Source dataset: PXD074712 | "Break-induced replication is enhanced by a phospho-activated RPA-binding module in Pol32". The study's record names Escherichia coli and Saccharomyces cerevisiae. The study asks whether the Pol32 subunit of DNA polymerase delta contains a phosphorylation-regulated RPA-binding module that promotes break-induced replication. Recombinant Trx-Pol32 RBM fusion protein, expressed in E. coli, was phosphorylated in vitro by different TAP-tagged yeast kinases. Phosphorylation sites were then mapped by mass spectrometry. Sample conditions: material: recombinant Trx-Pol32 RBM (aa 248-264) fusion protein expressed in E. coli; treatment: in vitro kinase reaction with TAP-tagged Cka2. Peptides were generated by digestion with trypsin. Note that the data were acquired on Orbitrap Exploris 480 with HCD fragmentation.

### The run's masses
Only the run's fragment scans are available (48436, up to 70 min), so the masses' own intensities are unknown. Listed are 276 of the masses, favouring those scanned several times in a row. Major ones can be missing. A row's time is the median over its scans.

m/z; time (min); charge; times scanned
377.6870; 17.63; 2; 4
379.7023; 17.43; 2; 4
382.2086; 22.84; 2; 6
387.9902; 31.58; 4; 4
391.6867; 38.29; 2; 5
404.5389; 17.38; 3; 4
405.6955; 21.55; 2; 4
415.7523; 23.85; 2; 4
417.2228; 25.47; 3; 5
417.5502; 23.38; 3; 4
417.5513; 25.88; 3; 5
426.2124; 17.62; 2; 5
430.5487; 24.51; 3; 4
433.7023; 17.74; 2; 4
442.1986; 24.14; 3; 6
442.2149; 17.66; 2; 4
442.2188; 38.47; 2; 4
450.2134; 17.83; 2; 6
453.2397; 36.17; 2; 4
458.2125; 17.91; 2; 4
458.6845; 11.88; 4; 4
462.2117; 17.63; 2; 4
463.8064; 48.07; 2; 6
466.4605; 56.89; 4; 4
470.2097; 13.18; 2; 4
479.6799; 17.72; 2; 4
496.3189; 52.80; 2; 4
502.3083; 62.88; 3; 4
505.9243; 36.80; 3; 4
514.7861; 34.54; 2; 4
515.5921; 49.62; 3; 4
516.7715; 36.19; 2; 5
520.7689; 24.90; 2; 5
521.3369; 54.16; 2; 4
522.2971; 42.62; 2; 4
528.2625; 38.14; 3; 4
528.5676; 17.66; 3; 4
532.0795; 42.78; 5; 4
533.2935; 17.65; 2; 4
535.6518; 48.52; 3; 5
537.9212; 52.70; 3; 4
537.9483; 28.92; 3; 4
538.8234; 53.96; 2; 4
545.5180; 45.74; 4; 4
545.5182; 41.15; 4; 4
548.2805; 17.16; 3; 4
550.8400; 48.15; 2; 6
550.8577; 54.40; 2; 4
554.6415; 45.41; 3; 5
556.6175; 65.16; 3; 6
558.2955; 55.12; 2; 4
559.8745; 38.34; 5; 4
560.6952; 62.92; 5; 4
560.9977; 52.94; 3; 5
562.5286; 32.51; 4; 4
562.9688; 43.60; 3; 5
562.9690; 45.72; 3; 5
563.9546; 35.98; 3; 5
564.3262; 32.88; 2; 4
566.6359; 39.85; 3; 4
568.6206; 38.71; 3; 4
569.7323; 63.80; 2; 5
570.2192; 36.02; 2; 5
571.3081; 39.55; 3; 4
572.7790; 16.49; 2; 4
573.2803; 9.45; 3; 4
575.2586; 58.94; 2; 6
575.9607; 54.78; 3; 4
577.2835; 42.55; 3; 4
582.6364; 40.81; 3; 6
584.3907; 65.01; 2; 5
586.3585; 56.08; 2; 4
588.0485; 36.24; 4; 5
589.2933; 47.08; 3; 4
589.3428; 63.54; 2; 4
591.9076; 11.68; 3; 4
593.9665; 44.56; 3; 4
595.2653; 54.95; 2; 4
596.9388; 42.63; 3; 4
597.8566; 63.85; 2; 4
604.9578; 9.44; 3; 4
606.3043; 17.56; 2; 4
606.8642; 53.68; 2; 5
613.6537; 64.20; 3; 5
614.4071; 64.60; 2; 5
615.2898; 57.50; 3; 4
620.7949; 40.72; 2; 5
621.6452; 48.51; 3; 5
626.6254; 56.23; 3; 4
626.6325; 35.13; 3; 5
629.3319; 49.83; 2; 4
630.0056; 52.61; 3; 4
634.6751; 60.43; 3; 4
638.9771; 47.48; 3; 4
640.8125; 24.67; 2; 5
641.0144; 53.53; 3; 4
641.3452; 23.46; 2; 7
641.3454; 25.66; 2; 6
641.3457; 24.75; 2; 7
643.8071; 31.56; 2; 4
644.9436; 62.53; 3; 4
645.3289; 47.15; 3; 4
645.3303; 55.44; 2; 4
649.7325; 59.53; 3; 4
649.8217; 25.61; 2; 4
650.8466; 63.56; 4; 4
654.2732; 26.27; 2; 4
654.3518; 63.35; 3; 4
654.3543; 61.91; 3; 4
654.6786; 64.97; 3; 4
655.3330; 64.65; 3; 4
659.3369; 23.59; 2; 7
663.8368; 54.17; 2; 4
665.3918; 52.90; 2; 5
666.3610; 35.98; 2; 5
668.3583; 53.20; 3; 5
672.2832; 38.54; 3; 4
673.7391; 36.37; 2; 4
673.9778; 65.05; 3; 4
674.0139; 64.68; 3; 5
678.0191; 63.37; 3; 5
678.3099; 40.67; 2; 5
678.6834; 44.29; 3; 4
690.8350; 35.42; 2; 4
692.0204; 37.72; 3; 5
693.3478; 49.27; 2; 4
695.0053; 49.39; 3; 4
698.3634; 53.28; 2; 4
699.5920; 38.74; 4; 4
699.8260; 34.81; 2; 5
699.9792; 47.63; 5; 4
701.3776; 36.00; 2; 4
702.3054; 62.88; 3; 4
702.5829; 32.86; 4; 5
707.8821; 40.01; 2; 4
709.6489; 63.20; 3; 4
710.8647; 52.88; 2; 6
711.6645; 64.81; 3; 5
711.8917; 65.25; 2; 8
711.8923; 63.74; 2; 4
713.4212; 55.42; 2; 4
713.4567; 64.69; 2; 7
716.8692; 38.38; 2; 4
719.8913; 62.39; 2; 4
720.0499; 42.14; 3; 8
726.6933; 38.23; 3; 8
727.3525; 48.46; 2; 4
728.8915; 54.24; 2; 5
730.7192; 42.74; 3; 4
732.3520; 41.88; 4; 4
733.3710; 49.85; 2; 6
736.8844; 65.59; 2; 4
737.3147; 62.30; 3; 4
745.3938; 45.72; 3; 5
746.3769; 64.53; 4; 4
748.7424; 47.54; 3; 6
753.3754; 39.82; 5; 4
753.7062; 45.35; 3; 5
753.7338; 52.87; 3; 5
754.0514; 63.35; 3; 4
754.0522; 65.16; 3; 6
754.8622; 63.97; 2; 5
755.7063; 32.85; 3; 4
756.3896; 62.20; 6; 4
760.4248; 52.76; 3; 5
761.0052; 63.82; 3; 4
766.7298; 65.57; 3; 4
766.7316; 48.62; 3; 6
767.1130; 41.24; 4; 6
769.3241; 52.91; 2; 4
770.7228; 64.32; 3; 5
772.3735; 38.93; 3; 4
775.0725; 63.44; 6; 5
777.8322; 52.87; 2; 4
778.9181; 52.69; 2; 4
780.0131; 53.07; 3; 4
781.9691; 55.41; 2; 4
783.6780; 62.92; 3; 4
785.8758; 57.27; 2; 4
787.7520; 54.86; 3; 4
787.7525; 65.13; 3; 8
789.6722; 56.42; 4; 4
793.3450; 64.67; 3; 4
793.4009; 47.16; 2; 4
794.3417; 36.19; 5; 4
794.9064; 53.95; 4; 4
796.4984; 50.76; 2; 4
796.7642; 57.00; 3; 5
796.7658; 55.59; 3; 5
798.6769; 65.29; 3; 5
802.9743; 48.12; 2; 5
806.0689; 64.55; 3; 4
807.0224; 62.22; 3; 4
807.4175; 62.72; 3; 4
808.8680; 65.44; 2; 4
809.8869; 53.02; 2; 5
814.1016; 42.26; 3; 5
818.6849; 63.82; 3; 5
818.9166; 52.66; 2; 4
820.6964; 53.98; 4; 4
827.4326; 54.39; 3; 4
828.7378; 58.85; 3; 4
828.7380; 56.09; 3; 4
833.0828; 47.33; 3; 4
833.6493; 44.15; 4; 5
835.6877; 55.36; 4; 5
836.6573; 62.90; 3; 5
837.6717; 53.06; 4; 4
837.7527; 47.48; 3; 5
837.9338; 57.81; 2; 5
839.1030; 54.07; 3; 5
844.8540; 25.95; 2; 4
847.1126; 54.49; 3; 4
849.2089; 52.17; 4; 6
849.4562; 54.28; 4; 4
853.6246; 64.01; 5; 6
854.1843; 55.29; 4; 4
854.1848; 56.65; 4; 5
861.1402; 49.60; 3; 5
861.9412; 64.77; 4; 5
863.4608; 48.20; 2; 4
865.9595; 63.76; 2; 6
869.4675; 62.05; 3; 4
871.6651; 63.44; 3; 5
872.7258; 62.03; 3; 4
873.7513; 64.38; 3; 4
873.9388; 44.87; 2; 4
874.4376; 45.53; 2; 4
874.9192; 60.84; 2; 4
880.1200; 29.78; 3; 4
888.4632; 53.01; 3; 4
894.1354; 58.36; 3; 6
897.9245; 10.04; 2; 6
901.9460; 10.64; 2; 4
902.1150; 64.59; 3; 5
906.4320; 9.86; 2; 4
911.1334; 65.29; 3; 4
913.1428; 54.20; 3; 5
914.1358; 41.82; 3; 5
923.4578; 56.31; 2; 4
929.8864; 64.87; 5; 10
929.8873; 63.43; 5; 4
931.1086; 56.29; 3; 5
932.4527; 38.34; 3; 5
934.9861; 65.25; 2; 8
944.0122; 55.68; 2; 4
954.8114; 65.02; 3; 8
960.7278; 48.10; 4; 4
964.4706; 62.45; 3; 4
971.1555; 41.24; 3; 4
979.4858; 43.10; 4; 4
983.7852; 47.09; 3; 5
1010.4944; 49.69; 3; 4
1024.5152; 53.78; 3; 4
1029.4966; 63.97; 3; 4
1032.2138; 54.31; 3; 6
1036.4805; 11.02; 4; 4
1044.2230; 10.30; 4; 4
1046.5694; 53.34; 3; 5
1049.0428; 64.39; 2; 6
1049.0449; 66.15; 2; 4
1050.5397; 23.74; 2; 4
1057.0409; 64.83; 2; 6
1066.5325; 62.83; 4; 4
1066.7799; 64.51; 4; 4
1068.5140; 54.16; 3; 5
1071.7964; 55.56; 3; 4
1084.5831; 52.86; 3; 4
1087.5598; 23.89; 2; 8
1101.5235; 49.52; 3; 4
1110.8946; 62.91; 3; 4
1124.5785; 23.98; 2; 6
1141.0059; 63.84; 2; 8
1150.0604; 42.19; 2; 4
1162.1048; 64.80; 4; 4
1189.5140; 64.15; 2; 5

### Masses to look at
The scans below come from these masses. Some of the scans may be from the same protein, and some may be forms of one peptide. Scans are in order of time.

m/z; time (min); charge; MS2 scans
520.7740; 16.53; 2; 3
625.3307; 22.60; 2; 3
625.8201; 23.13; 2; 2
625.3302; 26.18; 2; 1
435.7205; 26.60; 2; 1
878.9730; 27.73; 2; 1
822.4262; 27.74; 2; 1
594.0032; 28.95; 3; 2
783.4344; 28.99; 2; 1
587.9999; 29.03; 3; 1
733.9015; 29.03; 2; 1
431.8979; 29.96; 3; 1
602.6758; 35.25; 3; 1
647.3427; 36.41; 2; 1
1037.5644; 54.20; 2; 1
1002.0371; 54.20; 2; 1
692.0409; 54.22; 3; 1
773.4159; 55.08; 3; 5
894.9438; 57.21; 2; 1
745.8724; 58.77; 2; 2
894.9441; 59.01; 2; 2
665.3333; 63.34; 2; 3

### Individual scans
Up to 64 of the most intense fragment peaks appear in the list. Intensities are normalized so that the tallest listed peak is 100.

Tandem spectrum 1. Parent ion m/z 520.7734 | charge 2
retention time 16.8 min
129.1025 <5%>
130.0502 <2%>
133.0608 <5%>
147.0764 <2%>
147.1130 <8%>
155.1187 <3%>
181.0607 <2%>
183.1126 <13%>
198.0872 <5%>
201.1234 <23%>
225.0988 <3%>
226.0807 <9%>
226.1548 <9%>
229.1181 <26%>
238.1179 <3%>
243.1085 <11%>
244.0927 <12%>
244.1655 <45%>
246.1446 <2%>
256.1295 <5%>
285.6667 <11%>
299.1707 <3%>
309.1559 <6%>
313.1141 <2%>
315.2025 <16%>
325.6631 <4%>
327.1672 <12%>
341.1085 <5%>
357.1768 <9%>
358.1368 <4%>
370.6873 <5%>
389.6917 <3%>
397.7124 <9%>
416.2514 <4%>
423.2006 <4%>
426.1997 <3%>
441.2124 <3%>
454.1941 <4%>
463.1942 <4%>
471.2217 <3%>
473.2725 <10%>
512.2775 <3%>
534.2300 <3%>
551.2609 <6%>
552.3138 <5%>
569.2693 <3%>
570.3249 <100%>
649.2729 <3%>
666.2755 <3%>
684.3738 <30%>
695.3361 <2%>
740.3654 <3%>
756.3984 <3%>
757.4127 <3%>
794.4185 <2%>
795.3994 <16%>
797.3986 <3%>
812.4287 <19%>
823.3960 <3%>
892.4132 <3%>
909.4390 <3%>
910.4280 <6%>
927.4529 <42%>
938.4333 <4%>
Fragment ions:
147.1130: y1 +K
244.1655: y2 +P
315.2025: y3 +A
416.2514: y4 +T
473.2725: y5 +G
570.3249: y6 +P
285.6667: y6^2+
684.3738: y7 +N
812.4287: y8 +Q
927.4529: y9 +D
229.1181: b2 +ID
357.1768: b3 +Q
471.2217: b4 +N
129.1025: y1-18
226.1548: y2-18
552.3138: y6-18
794.4185: y8-18
795.3994: y8-17
397.7124: y8-18^2+
909.4390: y9-18
910.4280: y9-17
454.1941: b4-17
201.1234: a2
238.1179: int PGT-18
243.1085: int QN
244.0927: int DQ
256.1295: int PGT
327.1672: int PGTA
358.1368: int DQN
Interpretation: IDQNPGTAPK, probability 99%

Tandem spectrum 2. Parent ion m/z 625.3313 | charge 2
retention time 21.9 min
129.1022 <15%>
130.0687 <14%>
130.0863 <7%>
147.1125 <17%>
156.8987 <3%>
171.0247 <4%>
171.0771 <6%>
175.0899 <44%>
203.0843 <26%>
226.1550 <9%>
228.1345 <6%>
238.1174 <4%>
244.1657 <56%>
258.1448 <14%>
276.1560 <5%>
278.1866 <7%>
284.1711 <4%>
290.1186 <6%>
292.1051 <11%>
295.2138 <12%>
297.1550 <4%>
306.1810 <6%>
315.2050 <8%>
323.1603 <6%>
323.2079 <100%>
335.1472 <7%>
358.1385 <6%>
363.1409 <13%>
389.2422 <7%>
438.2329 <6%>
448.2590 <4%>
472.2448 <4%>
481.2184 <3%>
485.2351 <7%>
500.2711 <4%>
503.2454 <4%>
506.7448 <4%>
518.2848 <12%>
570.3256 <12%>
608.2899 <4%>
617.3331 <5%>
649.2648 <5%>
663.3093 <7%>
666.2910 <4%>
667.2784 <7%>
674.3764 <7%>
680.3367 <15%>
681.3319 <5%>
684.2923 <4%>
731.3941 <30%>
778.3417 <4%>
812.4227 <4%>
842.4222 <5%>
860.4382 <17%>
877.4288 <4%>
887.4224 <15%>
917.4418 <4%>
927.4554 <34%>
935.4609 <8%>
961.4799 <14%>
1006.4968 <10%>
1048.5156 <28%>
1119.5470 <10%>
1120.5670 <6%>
Fragment ions: no assignments
Interpretation: no confident match

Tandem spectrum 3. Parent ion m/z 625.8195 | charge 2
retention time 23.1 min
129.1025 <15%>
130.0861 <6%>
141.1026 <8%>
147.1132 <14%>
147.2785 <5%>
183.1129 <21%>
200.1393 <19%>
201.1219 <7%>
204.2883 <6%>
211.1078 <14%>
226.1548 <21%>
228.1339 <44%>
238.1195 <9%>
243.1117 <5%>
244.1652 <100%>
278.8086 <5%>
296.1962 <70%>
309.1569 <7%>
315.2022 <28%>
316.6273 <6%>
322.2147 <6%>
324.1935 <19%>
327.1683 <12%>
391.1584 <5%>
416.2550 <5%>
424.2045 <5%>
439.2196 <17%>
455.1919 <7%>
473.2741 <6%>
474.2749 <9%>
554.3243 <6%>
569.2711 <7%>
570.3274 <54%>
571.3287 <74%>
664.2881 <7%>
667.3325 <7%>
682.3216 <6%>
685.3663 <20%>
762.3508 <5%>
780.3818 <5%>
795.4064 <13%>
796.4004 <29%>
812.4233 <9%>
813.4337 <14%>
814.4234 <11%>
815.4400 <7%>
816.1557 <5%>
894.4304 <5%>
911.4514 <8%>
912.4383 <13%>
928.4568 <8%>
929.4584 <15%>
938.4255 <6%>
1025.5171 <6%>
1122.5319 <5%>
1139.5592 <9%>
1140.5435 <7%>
Fragment ions:
147.1132: y1 +K
244.1652: y2 +P
315.2022: y3 +A
416.2550: y4 +T
473.2741: y5 +G
570.3274: y6 +P
812.4233: y8 +QN
569.2711: y11^2+ +N(-17.03)ID
211.1078: b2 +LN(-17.03)
324.1935: b3 +I
439.2196: b4 +D
129.1025: y1-18
130.0861: y1-17
226.1548: y2-18
667.3325: y7-17
795.4064: y8-17
664.2881: b6-17
183.1129: a2
296.1962: a3
243.1117: int QN
327.1683: int PGTA
455.1919: int DQNP
Interpretation: LN(-17.03)IDQNPGTAPK, probability 20%; alternatively LNIDQN(-17.03)PGTAPK, probability 10%; alternatively something else, probability 70%
Localization is not certain.

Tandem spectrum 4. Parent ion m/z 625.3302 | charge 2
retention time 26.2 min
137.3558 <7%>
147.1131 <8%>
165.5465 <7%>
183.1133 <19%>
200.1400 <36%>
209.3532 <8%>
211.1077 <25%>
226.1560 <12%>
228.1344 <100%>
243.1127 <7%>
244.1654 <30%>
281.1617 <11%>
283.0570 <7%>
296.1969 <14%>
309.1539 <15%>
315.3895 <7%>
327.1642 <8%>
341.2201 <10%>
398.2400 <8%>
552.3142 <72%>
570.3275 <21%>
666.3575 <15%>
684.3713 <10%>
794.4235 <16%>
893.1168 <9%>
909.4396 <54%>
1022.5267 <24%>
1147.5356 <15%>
Fragment ions: no assignments
Interpretation: unidentified

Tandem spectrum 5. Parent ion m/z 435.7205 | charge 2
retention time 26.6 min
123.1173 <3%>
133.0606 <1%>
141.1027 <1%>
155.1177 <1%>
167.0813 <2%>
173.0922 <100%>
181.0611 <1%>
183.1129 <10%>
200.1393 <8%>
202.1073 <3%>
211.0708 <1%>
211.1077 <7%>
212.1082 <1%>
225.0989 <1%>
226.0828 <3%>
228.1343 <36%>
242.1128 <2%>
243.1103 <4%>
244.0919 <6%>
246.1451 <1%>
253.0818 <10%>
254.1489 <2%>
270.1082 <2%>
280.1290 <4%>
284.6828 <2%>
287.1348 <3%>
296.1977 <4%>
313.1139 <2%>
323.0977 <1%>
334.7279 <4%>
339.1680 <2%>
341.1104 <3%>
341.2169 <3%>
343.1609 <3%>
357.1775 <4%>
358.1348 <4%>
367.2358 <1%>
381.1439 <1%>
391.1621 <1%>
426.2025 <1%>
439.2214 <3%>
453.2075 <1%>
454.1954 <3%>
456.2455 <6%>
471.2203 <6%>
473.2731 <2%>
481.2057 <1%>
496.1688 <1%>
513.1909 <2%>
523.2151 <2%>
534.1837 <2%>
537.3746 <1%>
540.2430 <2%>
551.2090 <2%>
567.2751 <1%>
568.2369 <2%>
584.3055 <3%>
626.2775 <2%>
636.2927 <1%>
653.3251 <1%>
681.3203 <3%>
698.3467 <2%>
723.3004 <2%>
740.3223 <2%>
Fragment ions:
173.0922: y2 +PG
287.1348: y3 +N
228.1343: b2 +LN
341.2169: b3 +I
456.2455: b4 +D
584.3055: b5 +Q
698.3467: b6 +N
270.1082: y3-17
513.1909: y5-17
626.2775: y6-17
740.3223: y7-17
211.1077: b2-17
439.2214: b4-17
567.2751: b5-17
681.3203: b6-17
200.1393: a2
243.1103: int QN
244.0919: int DQ
343.1609: int NID
357.1775: int IDQ
358.1348: int DQN
471.2203: int NIDQ
Interpretation: LNIDQNPG, probability 95%

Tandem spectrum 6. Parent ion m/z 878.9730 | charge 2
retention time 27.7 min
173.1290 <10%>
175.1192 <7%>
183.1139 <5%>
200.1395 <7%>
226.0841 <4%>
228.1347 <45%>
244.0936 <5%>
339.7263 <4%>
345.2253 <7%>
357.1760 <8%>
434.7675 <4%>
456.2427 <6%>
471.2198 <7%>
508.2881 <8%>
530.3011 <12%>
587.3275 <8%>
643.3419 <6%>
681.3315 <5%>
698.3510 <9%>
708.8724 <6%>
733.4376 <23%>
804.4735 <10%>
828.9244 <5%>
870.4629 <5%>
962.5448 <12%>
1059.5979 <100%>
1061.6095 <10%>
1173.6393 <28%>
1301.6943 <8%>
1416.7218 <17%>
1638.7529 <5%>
Against scan 5, the neutral mass is about 886.50 Da heavier. The peaks in common include that scan's b2, b4 and b6. Shifted by that mass: scan 5's y2 to 1059.5979 (y10 here), y3 to 1173.6393 (y11 here).
Fragment ions:
175.1192: y1 +R
345.2253: y3 +GI
508.2881: y4 +Y
733.4376: y6 +PK
804.4735: y7 +A
962.5448: y9 +GT
1059.5979: y10 +P
530.3011: y10^2+
1173.6393: y11 +N
587.3275: y11^2+
1301.6943: y12 +Q
1416.7218: y13 +D
708.8724: y13^2+
228.1347: b2 +LN
456.2427: b4 +ID
698.3510: b6 +QN
200.1395: a2
870.4629: prec-17^2+
244.0936: int DQ
357.1760: int IDQ
471.2198: int NIDQ
Interpretation: LNIDQNPGTAPKYGIR, probability 99%

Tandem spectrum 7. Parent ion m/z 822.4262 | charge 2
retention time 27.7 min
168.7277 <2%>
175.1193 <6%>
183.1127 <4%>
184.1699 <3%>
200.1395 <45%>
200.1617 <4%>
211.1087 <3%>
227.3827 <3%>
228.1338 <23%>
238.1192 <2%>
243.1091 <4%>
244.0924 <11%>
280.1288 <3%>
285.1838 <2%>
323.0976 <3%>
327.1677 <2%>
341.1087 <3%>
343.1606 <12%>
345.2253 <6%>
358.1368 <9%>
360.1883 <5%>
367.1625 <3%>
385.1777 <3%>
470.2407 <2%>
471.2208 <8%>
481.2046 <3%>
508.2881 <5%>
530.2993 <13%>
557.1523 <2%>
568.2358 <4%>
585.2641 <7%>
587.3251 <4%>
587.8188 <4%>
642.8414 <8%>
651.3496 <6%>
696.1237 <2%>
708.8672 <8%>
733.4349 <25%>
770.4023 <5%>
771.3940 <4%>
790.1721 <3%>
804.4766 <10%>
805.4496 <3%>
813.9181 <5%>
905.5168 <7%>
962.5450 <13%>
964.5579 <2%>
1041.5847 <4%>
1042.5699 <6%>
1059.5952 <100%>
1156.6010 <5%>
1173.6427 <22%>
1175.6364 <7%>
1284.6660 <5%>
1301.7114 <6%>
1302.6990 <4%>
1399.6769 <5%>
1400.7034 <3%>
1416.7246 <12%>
Against scan 6, the neutral mass is about 113.09 Da lighter. Recurring here: scan 6's y9, y10, y10^2+, y11, y11^2+, y12, y13 and y13^2+. Shifted by that mass: that scan's b6 to 585.2641 (b5 here).
Fragment ions:
175.1193: y1 +R
345.2253: y3 +GI
508.2881: y4 +Y
733.4349: y6 +PK
804.4766: y7 +A
905.5168: y8 +T
962.5450: y9 +G
1059.5952: y10 +P
530.2993: y10^2+
1173.6427: y11 +N
587.3251: y11^2+
1301.7114: y12 +Q
651.3496: y12^2+
1416.7246: y13 +D
708.8672: y13^2+
228.1338: b2 +NI
343.1606: b3 +D
471.2208: b4 +Q
585.2641: b5 +N
1041.5847: y10-18
1042.5699: y10-17
1156.6010: y11-17
1284.6660: y12-17
642.8414: y12-17^2+
211.1087: b2-17
568.2358: b5-17
200.1395: a2
813.9181: prec-17^2+
243.1091: int QN
244.0924: int DQ
327.1677: int PGTA
358.1368: int DQN
Interpretation: NIDQNPGTAPKYGIR, probability 99%

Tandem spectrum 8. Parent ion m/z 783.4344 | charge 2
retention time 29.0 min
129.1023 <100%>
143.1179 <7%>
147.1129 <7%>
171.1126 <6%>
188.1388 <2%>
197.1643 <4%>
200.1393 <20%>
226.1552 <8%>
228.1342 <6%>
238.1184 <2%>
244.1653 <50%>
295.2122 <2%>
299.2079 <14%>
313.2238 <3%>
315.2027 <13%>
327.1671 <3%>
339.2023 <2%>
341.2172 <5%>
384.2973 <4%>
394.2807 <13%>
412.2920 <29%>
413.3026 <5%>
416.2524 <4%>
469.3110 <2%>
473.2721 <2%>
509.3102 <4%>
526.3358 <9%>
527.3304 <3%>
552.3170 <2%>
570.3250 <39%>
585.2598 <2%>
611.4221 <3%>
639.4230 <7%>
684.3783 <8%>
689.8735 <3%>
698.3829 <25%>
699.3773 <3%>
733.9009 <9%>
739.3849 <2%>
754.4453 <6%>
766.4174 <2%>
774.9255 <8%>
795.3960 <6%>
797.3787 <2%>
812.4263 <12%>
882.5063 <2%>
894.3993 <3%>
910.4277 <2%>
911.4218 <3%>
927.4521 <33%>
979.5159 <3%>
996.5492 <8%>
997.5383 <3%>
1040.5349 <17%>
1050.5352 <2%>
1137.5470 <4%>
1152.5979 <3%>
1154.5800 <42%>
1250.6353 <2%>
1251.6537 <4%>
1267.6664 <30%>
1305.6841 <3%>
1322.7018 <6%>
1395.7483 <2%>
Compared with scan 1, this peptide measures about 525.32 Da heavier. Recurring here: scan 1's y1, y2, y3, y4, y5, y6, y8 and y9. Moved by the same mass: that scan's b2 to 754.4453 (b7 here), b3 to 882.5063 (b8 here), b4 to 996.5492 (b9 here).
Fragment ions:
147.1129: y1 +K
244.1653: y2 +P
315.2027: y3 +A
416.2524: y4 +T
473.2721: y5 +G
570.3250: y6 +P
812.4263: y8 +QN
927.4521: y9 +D
1040.5349: y10 +I
1154.5800: y11 +N
1267.6664: y12 +L
1395.7483: y13 +K
698.3829: y13^2+
733.9009: y14^2+ +A
171.1126: b2 +VA
299.2079: b3 +K
412.2920: b4 +L
526.3358: b5 +N
639.4230: b6 +I
754.4453: b7 +D
882.5063: b8 +Q
996.5492: b9 +N
1322.7018: b13
129.1023: y1-18
226.1552: y2-18
552.3170: y6-18
795.3960: y8-17
910.4277: y9-17
1137.5470: y11-17
1250.6353: y12-17
689.8735: y13-17^2+
394.2807: b4-18
509.3102: b5-17
979.5159: b9-17
1305.6841: b13-17
143.1179: a2
384.2973: a4
611.4221: a6
774.9255: prec-17^2+
200.1393: int AK
228.1342: int LN
313.2238: int AKL
327.1671: int PGTA
341.2172: int LNI
469.3110: int KLNI
Interpretation: VAKLNIDQNPGTAPK, probability 99%

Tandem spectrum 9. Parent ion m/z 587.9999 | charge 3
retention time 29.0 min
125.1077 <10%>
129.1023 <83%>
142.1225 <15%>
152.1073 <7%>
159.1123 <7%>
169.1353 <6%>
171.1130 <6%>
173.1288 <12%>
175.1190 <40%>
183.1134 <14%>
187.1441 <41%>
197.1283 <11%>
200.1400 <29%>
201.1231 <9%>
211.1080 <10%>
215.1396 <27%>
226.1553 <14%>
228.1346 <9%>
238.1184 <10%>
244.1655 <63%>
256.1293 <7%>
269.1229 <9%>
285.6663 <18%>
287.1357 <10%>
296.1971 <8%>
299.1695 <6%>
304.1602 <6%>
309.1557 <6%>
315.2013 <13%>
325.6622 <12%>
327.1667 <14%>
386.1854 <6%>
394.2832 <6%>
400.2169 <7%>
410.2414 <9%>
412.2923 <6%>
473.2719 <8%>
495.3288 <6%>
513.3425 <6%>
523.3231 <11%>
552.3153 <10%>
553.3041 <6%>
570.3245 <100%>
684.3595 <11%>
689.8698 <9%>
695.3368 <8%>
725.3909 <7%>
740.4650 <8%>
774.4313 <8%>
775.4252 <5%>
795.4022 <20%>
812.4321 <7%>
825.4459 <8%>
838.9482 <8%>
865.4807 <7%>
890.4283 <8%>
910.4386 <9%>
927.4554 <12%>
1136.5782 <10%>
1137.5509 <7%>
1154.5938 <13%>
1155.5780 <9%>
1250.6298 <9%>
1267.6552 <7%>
Fragment ions: no assignments
Interpretation: no peptide assigned

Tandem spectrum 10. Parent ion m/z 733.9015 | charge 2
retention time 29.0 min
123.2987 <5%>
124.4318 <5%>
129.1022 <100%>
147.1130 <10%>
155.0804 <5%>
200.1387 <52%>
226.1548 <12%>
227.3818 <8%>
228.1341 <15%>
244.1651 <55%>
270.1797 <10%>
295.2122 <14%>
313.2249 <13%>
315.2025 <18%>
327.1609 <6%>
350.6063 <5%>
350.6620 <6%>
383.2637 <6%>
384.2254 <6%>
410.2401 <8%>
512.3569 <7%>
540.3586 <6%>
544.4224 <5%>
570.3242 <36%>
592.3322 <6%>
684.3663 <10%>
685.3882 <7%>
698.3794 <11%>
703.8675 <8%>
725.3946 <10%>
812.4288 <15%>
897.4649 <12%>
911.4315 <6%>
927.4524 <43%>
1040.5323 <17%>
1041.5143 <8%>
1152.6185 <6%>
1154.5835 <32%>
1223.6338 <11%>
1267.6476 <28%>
Compared with scan 8, the neutral mass is about 99.07 Da lighter. Shared peaks include scan 8's y3, y6, y8, y9, y10, y11, y12 and y13^2+. Shifted by that mass: that scan's b3 to 200.1387 (b2 here), b4 to 313.2249 (b3 here), b6 to 540.3586 (b5 here), b9 to 897.4649 (b8 here), b13 to 1223.6338 (b12 here).
Fragment ions:
147.1130: y1 +K
244.1651: y2 +P
315.2025: y3 +A
570.3242: y6 +PGT
684.3663: y7 +N
812.4288: y8 +Q
927.4524: y9 +D
1040.5323: y10 +I
1154.5835: y11 +N
1267.6476: y12 +L
698.3794: y13^2+ +K
200.1387: b2 +AK
313.2249: b3 +L
540.3586: b5 +NI
897.4649: b8 +DQN
1152.6185: b11 +PGT
1223.6338: b12 +A
129.1022: y1-18
226.1548: y2-18
295.2122: b3-18
410.2401: b4-17
512.3569: a5
725.3946: prec-17^2+
155.0804: int PG
228.1341: int LN
Interpretation: AKLNIDQNPGTAPK, probability 99%

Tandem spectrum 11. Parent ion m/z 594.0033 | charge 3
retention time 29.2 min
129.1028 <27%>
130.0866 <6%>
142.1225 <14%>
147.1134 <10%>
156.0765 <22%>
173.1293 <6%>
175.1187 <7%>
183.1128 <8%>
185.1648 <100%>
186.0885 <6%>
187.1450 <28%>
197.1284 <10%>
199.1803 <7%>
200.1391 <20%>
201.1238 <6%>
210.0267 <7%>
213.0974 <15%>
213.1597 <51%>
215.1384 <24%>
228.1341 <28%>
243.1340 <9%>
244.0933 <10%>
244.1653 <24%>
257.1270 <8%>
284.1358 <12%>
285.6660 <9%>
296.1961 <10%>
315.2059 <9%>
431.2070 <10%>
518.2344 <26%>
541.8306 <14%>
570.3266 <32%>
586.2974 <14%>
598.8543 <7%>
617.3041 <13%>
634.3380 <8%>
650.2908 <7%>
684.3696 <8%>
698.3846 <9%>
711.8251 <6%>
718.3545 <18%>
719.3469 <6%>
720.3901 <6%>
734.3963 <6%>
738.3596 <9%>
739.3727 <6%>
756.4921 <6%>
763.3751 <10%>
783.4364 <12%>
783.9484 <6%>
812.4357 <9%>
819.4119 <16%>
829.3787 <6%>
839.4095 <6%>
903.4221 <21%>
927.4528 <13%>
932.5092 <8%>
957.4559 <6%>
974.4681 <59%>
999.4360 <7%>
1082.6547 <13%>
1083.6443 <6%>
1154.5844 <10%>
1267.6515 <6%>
Against scan 8, this peptide measures about 214.13 Da heavier. Recurring here: scan 8's y2, y3, y6, y8, y9, y11, y12 and y13^2+.
Fragment ions:
147.1134: y1 +K
244.1653: y2 +P
315.2059: y3 +A
570.3266: y6 +PGT
285.6660: y6^2+
684.3696: y7 +N
812.4357: y8 +Q
927.4528: y9 +D
1154.5844: y11 +NI
1267.6515: y12 +L
634.3380: y12^2+
698.3846: y13^2+ +K
783.4364: y15^2+ +VA
215.1384: b2 +LT
129.1028: y1-18
130.0866: y1-17
228.1341: y5-18^2+
197.1284: b2-18
296.1961: b3-18
187.1450: a2
Interpretation: LTVAKLNIDQNPGTAPK, probability 99%

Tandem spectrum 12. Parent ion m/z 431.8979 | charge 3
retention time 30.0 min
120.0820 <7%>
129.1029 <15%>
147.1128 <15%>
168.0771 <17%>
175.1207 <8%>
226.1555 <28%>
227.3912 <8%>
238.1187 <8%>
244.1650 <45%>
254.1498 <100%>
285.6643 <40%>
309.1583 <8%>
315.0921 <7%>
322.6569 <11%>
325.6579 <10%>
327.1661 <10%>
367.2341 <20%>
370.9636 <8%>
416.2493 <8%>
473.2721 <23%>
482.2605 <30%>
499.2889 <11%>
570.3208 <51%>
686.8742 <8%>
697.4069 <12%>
Compared with scan 10, this peptide measures about 173.12 Da lighter. The peaks in common include that scan's y1, y2 and y6. Moved by the same mass: scan 10's b5 to 367.2341 (b3 here).
Fragment ions:
147.1128: y1 +K
244.1650: y2 +P
416.2493: y4 +TA
473.2721: y5 +G
570.3208: y6 +P
285.6643: y6^2+
254.1498: b2 +(+26.02)-LN
367.2341: b3 +I
482.2605: b4 +D
129.1029: y1-18
226.1555: a2
327.1661: int PGTA
Interpretation: (+26.02)-LNIDQNPGTAPK, probability 90%

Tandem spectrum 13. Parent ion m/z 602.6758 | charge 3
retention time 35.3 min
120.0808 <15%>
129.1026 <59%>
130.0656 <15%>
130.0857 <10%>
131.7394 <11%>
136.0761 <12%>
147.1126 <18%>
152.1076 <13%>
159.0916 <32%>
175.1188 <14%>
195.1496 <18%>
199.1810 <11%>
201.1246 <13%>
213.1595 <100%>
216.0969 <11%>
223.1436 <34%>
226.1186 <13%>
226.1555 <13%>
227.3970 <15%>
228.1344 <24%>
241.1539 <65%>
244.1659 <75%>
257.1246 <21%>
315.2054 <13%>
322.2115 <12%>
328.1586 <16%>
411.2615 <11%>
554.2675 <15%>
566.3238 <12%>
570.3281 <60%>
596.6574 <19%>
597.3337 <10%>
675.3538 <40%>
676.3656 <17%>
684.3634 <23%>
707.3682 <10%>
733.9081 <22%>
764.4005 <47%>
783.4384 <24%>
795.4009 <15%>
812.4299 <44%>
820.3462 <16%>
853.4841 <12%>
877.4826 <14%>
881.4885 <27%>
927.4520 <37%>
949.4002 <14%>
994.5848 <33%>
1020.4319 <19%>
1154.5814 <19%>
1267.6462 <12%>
Relative to scan 11, this peptide measures about 26.02 Da heavier. Shared peaks include scan 11's y3, y6, y7, y8, y9, y11, y12 and y15^2+. Moved by the same mass: scan 11's b2 to 241.1539.
Fragment ions:
147.1126: y1 +K
244.1659: y2 +P
315.2054: y3 +A
570.3281: y6 +PGT
684.3634: y7 +N
812.4299: y8 +Q
927.4520: y9 +D
1154.5814: y11 +NI
1267.6462: y12 +L
733.9081: y14^2+ +AK
783.4384: y15^2+ +V
241.1539: b2 +(+26.02)-LT
411.2615: b4 +VA
994.5848: b9
129.1026: y1-18
130.0857: y1-17
226.1555: y2-18
228.1344: y5-18^2+
795.4009: y8-17
223.1436: b2-18
322.2115: b3-18
213.1595: a2
201.1246: int TV
Interpretation: (+26.02)-LTVAKLNIDQNPGTAPK, probability 85%; alternatively something else, probability 15%

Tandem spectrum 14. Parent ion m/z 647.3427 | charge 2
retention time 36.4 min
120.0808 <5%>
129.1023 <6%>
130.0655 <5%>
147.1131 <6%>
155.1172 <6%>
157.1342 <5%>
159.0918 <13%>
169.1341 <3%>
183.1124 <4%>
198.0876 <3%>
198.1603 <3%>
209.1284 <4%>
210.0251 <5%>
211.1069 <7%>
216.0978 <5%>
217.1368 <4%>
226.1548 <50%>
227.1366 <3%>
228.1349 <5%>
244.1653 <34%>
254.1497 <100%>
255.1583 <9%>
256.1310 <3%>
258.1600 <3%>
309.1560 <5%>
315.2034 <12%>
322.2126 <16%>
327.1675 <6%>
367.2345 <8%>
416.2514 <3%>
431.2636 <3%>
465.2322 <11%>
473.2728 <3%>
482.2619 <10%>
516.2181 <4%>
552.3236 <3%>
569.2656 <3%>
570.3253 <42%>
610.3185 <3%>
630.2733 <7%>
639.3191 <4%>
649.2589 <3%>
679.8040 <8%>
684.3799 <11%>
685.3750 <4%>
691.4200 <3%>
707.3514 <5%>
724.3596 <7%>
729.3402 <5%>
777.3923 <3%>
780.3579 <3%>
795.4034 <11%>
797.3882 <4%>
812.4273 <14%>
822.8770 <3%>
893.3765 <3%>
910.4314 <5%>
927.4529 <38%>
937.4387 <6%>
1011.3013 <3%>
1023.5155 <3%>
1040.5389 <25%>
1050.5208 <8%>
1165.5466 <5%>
Same neutral mass as scan 12, in a different charge state, but 6 min later. The peaks in common include scan 12's b2, b3, b4, y1, y2, y4, y5 and y6.
Fragment ions:
147.1131: y1 +K
244.1653: y2 +P
315.2034: y3 +A
416.2514: y4 +T
473.2728: y5 +G
570.3253: y6 +P
812.4273: y8 +QN
927.4529: y9 +D
1040.5389: y10 +I
254.1497: b2 +(+26.02)-LN
367.2345: b3 +I
482.2619: b4 +D
610.3185: b5 +Q
724.3596: b6 +N
1050.5208: b10
129.1023: y1-18
227.1366: y2-17
795.4034: y8-17
910.4314: y9-17
1023.5155: y10-17
465.2322: b4-17
226.1548: a2
228.1349: int NI
256.1310: int PGT
327.1675: int PGTA
Interpretation: (+26.02)-LNIDQNPGTAPK, probability 85%; alternatively something else, probability 15%

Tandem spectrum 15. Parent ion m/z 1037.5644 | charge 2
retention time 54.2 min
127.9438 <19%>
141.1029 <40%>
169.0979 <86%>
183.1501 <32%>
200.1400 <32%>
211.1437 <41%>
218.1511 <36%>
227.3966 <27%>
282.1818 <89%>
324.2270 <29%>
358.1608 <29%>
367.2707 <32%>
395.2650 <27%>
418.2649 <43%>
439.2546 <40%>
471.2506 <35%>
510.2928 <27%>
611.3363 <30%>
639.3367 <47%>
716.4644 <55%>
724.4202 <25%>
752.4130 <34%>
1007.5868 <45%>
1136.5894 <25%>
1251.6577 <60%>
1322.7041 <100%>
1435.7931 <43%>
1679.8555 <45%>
Fragment ions:
218.1511: y2 +AK
418.2649: y4 +TV
716.4644: y7 +GKL
1007.5868: y9 +YQ
1251.6577: y11 +DE
1322.7041: y12 +A
1435.7931: y13 +I
1679.8555: y15 +DE
169.0979: b2 +AP
282.1818: b3 +I
395.2650: b4 +L
510.2928: b5 +D
639.3367: b6 +E
752.4130: b7 +I
200.1400: y2-18
141.1029: a2
367.2707: a4
611.3363: a6
724.4202: a7
183.1501: int PI-28
211.1437: int PI
324.2270: int PIL
358.1608: int LDE
439.2546: int PILD
Interpretation: APILDEIADEYQGKLTVAK, probability 90%

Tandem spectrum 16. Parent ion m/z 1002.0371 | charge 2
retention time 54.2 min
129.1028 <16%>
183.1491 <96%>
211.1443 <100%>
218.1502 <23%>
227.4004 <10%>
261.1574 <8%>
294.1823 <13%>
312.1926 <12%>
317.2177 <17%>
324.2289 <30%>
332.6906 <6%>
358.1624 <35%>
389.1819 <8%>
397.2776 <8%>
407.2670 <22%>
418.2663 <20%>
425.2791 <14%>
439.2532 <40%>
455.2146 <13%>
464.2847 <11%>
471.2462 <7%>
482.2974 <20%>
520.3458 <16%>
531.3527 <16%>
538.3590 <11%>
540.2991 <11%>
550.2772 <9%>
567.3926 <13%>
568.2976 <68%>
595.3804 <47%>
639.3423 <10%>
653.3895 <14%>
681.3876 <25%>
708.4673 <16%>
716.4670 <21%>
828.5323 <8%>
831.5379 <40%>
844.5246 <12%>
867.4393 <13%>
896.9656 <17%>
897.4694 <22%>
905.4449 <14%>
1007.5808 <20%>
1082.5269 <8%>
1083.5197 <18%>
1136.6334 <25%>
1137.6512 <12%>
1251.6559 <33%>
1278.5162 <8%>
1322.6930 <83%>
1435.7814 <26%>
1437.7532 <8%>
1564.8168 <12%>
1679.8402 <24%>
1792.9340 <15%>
Against scan 15, this peptide measures about 71.05 Da lighter. Shared peaks include scan 15's y2, y4, y7, y9, y11, y12, y13 and y15.
Fragment ions:
218.1502: y2 +AK
317.2177: y3 +V
418.2663: y4 +T
531.3527: y5 +L
716.4670: y7 +GK
844.5246: y8 +Q
1007.5808: y9 +Y
1136.6334: y10 +E
1251.6559: y11 +D
1322.6930: y12 +A
1435.7814: y13 +I
1564.8168: y14 +E
1679.8402: y15 +D
1792.9340: y16 +L
896.9656: y16^2+
211.1443: b2 +PI
324.2289: b3 +L
439.2532: b4 +D
568.2976: b5 +E
681.3876: b6 +I
867.4393: b8 +AD
129.1028: y1-18
183.1491: a2
540.2991: a5
653.3895: a6
358.1624: int LDE
471.2462: int ILDE
897.4694: y16^2+ isotope
Interpretation: PILDEIADEYQGKLTVAK, probability 99%

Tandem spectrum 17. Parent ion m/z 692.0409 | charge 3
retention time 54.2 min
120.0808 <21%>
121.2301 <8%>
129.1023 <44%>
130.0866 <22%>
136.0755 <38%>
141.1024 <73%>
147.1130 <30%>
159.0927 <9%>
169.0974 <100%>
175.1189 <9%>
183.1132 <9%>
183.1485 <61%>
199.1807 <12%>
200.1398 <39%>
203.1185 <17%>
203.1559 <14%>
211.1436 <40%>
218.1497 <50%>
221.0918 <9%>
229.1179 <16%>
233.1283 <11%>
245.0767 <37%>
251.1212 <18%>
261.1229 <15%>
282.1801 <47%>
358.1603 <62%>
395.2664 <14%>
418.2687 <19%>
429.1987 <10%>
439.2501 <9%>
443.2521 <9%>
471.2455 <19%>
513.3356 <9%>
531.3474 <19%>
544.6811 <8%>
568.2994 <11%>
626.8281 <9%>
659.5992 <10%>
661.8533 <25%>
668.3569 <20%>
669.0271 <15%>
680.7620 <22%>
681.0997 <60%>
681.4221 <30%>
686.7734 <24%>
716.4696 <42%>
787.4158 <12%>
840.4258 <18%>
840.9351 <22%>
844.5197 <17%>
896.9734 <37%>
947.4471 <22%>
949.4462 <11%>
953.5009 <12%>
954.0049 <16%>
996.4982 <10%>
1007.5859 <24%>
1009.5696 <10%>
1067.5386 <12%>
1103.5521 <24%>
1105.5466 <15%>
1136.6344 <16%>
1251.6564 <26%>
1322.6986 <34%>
The same neutral mass as scan 15, in a different charge state and at about the same time. The peaks in common include scan 15's b3, b4, y2, y4, y7, y9, y11 and y12.
Fragment ions:
147.1130: y1 +K
218.1497: y2 +A
418.2687: y4 +TV
531.3474: y5 +L
716.4696: y7 +GK
844.5197: y8 +Q
1007.5859: y9 +Y
1136.6344: y10 +E
1251.6564: y11 +D
1322.6986: y12 +A
661.8533: y12^2+
840.4258: y15^2+ +DEI
896.9734: y16^2+ +L
953.5009: y17^2+ +I
169.0974: b2 +AP
282.1801: b3 +I
395.2664: b4 +L
1067.5386: b10
129.1023: y1-18
130.0866: y1-17
200.1398: y2-18
513.3356: y5-18
141.1024: a2
183.1485: int PI-28
211.1436: int PI
229.1179: int LD
245.0767: int DE
358.1603: int LDE
429.1987: int DEIA
471.2455: int ILDE
568.2994: int PILDE
136.0755: Imm-Y
840.9351: y15^2+ isotope
954.0049: y17^2+ isotope
Interpretation: APILDEIADEYQGKLTVAK, probability 99%

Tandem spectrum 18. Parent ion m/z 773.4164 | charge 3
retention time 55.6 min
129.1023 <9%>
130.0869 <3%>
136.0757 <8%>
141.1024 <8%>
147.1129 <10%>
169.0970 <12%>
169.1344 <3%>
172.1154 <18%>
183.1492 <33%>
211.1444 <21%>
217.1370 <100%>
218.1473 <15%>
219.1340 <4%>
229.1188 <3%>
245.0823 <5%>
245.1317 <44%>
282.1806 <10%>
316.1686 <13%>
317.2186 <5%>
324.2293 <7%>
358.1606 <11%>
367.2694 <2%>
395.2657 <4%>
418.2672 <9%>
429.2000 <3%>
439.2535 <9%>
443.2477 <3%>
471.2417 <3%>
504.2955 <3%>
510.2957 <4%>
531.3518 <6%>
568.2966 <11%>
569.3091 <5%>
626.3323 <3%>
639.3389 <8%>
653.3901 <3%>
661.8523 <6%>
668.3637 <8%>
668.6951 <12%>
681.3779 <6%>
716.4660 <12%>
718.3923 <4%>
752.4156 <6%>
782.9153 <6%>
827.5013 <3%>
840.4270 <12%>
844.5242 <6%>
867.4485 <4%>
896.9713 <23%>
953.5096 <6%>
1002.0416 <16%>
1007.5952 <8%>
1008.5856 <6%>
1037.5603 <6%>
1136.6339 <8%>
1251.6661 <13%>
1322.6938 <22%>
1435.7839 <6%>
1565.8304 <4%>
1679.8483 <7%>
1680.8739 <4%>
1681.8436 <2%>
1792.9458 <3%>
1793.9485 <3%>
Compared with scan 15, the neutral mass is about 244.11 Da heavier. Recurring here: that scan's y2, y4, y7, y9, y11, y12, y13 and y15.
Fragment ions:
147.1129: y1 +K
218.1473: y2 +A
317.2186: y3 +V
418.2672: y4 +T
531.3518: y5 +L
716.4660: y7 +GK
844.5242: y8 +Q
1007.5952: y9 +Y
504.2955: y9^2+
1136.6339: y10 +E
1251.6661: y11 +D
626.3323: y11^2+
1322.6938: y12 +A
661.8523: y12^2+
1435.7839: y13 +I
718.3923: y13^2+
782.9153: y14^2+ +E
1679.8483: y15 +D
840.4270: y15^2+
1792.9458: y16 +L
896.9713: y16^2+
953.5096: y17^2+ +I
1002.0416: y18^2+ +P
668.3637: y18^3+
1037.5603: y19^2+ +A
245.1317: b2 +MI
316.1686: b3 +A
129.1023: y1-18
130.0869: y1-17
827.5013: y8-17
217.1370: a2
141.1024: int AP-28
169.0970: int AP
183.1492: int PI-28
211.1444: int PI
229.1188: int LD
282.1806: int IAP
324.2293: int PIL
358.1606: int LDE
395.2657: int IAPI
429.2000: int DEIA
439.2535: int PILD
471.2417: int ILDE
568.2966: int PILDE
681.3779: int PILDEI
136.0757: Imm-Y
668.6951: y18^3+ isotope
1793.9485: y16 isotope
Interpretation: MIAPILDEIADEYQGKLTVAK, probability 99%

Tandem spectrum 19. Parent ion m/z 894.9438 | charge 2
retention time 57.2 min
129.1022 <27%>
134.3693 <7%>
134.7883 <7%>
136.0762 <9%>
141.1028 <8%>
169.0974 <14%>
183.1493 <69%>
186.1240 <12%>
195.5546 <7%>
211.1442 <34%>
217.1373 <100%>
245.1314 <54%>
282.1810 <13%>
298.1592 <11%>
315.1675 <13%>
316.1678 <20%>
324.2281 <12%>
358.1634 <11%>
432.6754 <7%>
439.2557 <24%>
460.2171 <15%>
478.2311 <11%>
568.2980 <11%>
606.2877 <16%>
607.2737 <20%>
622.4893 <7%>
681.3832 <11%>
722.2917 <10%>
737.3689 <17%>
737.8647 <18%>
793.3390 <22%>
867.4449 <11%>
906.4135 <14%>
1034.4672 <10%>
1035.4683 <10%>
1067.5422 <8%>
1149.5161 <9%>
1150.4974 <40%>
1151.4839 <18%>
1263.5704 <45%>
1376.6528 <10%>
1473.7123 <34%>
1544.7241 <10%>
Relative to scan 18, this peptide measures about 529.35 Da lighter. The peaks in common include scan 18's b2 and b3. Moved by the same mass: that scan's y8 to 315.1675 (y3 here), y9 to 478.2311 (y4 here), y10 to 607.2737 (y5 here), y12 to 793.3390 (y7 here), y13 to 906.4135 (y8 here).
Fragment ions:
315.1675: y3 +Q(-17.03)GK
478.2311: y4 +Y
607.2737: y5 +E
722.2917: y6 +D
793.3390: y7 +A
906.4135: y8 +I
1035.4683: y9 +E
1150.4974: y10 +D
1263.5704: y11 +L
1376.6528: y12 +I
1473.7123: y13 +P
737.3689: y13^2+
1544.7241: y14 +A
245.1314: b2 +MI
316.1678: b3 +A
129.1022: y1-18
186.1240: y2-18
460.2171: y4-18
298.1592: b3-18
217.1373: a2
141.1028: int AP-28
169.0974: int AP
183.1493: int PI-28
211.1442: int PI
282.1810: int IAP
324.2281: int PIL
358.1634: int LDE
439.2557: int PILD
568.2980: int PILDE
681.3832: int PILDEI
136.0762: Imm-Y
737.8647: y13^2+ isotope
Interpretation: MIAPILDEIADEYQ(-17.03)GK, probability 75%; alternatively something else, probability 25%

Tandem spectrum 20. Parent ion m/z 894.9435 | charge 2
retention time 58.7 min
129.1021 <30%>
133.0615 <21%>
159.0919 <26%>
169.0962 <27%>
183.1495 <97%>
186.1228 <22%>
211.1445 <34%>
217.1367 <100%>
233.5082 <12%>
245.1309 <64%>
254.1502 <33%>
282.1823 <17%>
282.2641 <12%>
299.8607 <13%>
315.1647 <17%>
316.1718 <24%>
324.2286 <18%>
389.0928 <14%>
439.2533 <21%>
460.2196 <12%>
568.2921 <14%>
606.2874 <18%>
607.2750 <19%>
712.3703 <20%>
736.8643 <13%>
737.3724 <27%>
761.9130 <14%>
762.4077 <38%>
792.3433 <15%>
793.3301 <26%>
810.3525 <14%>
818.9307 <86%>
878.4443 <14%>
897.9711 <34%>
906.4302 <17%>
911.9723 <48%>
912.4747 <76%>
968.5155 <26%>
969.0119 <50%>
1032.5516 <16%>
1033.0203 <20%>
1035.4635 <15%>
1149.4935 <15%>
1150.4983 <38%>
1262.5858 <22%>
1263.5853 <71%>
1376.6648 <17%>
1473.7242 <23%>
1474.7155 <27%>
Relative to scan 18, the neutral mass is about 529.35 Da lighter. The peaks in common include scan 18's b2 and b3. Moved by the same mass: that scan's y8 to 315.1647 (y3 here), y10 to 607.2750 (y5 here), y12 to 793.3301 (y7 here), y13 to 906.4302 (y8 here), y15 to 1150.4983 (y10 here).
Fragment ions:
315.1647: y3 +Q(-17.03)GK
607.2750: y5 +EY
793.3301: y7 +AD
906.4302: y8 +I
1035.4635: y9 +E
1150.4983: y10 +D
1263.5853: y11 +L
1376.6648: y12 +I
1473.7242: y13 +P
737.3724: y13^2+
245.1309: b2 +MI
316.1718: b3 +A
1474.7155: b13
129.1021: y1-18
186.1228: y2-18
460.2196: y4-18
217.1367: a2
282.1823: int IAP
324.2286: int PIL
Interpretation: MIAPILDEIADEYQ(-17.03)GK, probability 70%; alternatively something else, probability 30%

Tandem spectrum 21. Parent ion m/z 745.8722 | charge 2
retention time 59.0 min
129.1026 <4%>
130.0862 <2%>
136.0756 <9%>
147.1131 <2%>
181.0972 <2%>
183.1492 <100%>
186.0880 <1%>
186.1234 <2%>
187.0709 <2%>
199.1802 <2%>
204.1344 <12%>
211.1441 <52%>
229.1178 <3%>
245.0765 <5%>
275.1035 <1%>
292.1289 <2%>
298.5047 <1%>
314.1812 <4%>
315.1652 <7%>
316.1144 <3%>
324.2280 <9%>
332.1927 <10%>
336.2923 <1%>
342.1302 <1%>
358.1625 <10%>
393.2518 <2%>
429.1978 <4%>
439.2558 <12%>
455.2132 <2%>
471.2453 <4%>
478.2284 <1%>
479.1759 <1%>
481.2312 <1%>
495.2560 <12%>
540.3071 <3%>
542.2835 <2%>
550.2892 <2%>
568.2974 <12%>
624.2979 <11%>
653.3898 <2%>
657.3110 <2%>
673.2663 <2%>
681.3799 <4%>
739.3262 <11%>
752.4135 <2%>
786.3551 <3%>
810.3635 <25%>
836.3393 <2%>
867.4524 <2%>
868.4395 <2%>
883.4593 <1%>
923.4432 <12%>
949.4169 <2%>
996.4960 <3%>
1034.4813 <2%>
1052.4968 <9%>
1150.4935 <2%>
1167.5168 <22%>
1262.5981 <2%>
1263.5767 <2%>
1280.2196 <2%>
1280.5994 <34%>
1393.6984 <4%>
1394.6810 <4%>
Against scan 16, the neutral mass is about 512.33 Da lighter. Recurring here: scan 16's b2, b3, b4, b5, b6 and b8. Moved by the same mass: scan 16's y7 to 204.1344 (y2 here), y8 to 332.1927 (y3 here), y9 to 495.2560 (y4 here), y10 to 624.2979 (y5 here), y11 to 739.3262 (y6 here).
Fragment ions:
147.1131: y1 +K
204.1344: y2 +G
332.1927: y3 +Q
495.2560: y4 +Y
624.2979: y5 +E
739.3262: y6 +D
810.3635: y7 +A
923.4432: y8 +I
1052.4968: y9 +E
1167.5168: y10 +D
1280.5994: y11 +L
211.1441: b2 +PI
324.2280: b3 +L
439.2558: b4 +D
568.2974: b5 +E
681.3799: b6 +I
752.4135: b7 +A
867.4524: b8 +D
996.4960: b9 +E
129.1026: y1-18
130.0862: y1-17
186.1234: y2-18
314.1812: y3-18
315.1652: y3-17
478.2284: y4-17
1034.4813: y9-18
1150.4935: y10-17
1262.5981: y11-18
1263.5767: y11-17
550.2892: b5-18
183.1492: a2
540.3071: a5
653.3898: a6
186.0880: int QG
187.0709: int AD
229.1178: int LD
245.0765: int DE
292.1289: int YQ
316.1144: int ADE
358.1625: int LDE
429.1978: int DEIA
471.2453: int ILDE
479.1759: int ADEY
136.0756: Imm-Y
Interpretation: PILDEIADEYQGK, probability 99%

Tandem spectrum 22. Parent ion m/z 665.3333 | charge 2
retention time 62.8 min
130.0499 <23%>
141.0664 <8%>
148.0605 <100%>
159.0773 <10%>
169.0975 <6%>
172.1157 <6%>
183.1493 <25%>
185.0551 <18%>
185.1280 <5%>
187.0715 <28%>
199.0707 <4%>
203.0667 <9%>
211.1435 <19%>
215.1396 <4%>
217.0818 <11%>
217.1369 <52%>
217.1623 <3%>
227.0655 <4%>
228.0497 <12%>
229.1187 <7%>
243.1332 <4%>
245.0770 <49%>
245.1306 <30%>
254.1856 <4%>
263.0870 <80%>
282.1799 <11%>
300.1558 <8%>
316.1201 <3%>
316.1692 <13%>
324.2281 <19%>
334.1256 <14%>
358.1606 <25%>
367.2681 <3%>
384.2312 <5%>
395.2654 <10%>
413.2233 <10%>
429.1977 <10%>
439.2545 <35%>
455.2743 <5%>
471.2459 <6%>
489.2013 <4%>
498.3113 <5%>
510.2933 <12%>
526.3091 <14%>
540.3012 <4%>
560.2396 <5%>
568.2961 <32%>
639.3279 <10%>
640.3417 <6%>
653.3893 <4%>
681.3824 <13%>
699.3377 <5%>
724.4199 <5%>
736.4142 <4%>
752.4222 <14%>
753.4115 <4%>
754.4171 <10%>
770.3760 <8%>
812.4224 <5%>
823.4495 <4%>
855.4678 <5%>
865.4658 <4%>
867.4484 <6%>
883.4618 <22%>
Against scan 18, this peptide measures about 988.58 Da lighter. The peaks in common include that scan's b2 and b3. Shifted by that mass: that scan's y10 to 148.0605 (y1 here), y11 to 263.0870 (y2 here), y12 to 334.1256 (y3 here).
Fragment ions:
148.0605: y1 +E
263.0870: y2 +D
334.1256: y3 +A
245.1306: b2 +MI
316.1692: b3 +A
413.2233: b4 +P
526.3091: b5 +I
754.4171: b7 +LD
883.4618: b8 +E
130.0499: y1-18
245.0770: y2-18
429.1977: y4-18
736.4142: b7-18
217.1369: a2
498.3113: a5
855.4678: a8
159.0773: int AD-28
169.0975: int AP
183.1493: int PI-28
185.1280: int IA
187.0715: int AD
211.1435: int PI
215.1396: int EI-28
229.1187: int LD
243.1332: int EI
282.1799: int IAP
300.1558: int IAD
324.2281: int PIL
358.1606: int LDE
395.2654: int IAPI
439.2545: int PILD
471.2459: int ILDE
568.2961: int PILDE
681.3824: int PILDEI
Interpretation: MIAPILDEIADE, probability 99%

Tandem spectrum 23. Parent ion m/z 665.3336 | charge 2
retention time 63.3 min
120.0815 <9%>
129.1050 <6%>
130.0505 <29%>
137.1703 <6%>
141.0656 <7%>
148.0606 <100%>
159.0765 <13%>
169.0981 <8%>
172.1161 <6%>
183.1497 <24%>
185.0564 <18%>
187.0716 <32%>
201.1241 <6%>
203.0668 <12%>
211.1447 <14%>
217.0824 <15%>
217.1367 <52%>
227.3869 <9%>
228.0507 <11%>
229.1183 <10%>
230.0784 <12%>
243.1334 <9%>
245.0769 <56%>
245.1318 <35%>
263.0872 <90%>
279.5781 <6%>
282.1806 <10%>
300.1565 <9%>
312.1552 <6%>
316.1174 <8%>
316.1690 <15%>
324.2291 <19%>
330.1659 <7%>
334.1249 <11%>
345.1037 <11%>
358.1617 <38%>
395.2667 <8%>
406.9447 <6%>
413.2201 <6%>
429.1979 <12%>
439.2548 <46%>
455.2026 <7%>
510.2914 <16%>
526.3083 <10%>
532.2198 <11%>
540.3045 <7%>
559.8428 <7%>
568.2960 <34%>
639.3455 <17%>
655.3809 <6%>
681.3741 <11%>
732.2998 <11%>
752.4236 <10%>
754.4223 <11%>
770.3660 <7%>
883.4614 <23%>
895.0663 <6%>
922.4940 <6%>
Same precursor as scan 22. Shared peaks include scan 22's b3, b4, b5, b7, b8, y1, y2 and y3.
Fragment ions:
148.0606: y1 +E
263.0872: y2 +D
334.1249: y3 +A
245.1318: b2 +MI
316.1690: b3 +A
413.2201: b4 +P
526.3083: b5 +I
754.4223: b7 +LD
883.4614: b8 +E
130.0505: y1-18
245.0769: y2-18
316.1174: y3-18
429.1979: y4-18
217.1367: a2
159.0765: int AD-28
169.0981: int AP
183.1497: int PI-28
187.0716: int AD
201.1241: int LD-28
211.1447: int PI
229.1183: int LD
243.1334: int EI
282.1806: int IAP
300.1565: int IAD
324.2291: int PIL
358.1617: int LDE
395.2667: int IAPI
439.2548: int PILD
568.2960: int PILDE
Interpretation: MIAPILDEIADE, probability 99%

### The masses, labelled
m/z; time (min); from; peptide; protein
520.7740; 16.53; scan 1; IDQNPGTAPK; trxA
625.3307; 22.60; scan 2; unknown; -
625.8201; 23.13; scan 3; LN(-17.03)IDQNPGTAPK (only a guess); trxA, if the peptide is right
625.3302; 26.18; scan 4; unknown; -
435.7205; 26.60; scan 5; LNIDQNPG; trxA
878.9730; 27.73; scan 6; LNIDQNPGTAPKYGIR; trxA
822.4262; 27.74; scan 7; NIDQNPGTAPKYGIR; trxA
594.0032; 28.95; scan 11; LTVAKLNIDQNPGTAPK; trxA
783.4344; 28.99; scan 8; VAKLNIDQNPGTAPK; trxA
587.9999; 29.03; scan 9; unknown; -
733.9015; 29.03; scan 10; AKLNIDQNPGTAPK; trxA
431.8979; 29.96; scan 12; (+26.02)-LNIDQNPGTAPK; trxA
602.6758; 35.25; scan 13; (+26.02)-LTVAKLNIDQNPGTAPK; trxA
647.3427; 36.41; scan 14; (+26.02)-LNIDQNPGTAPK; trxA
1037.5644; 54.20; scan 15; APILDEIADEYQGKLTVAK; trxA
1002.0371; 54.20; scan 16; PILDEIADEYQGKLTVAK; trxA
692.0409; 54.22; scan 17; APILDEIADEYQGKLTVAK; trxA
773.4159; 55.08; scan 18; MIAPILDEIADEYQGKLTVAK; trxA
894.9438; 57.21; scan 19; MIAPILDEIADEYQ(-17.03)GK (uncertain); trxA, if the peptide is right
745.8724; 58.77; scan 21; PILDEIADEYQGK; trxA
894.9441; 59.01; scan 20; MIAPILDEIADEYQ(-17.03)GK (uncertain); trxA, if the peptide is right
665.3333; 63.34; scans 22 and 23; MIAPILDEIADE; trxA

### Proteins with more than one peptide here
- Scans 1, 5, 6, 7, 8, 10, 11, 12, 13, 14, 15, 16, 17, 18, 21, 22 and 23: 13 peptides of Thioredoxin 1 (trxA, P0AA27). These scans cover residues 38-74 of its 109 residues. Scans 3, 19 and 20 may belong here too.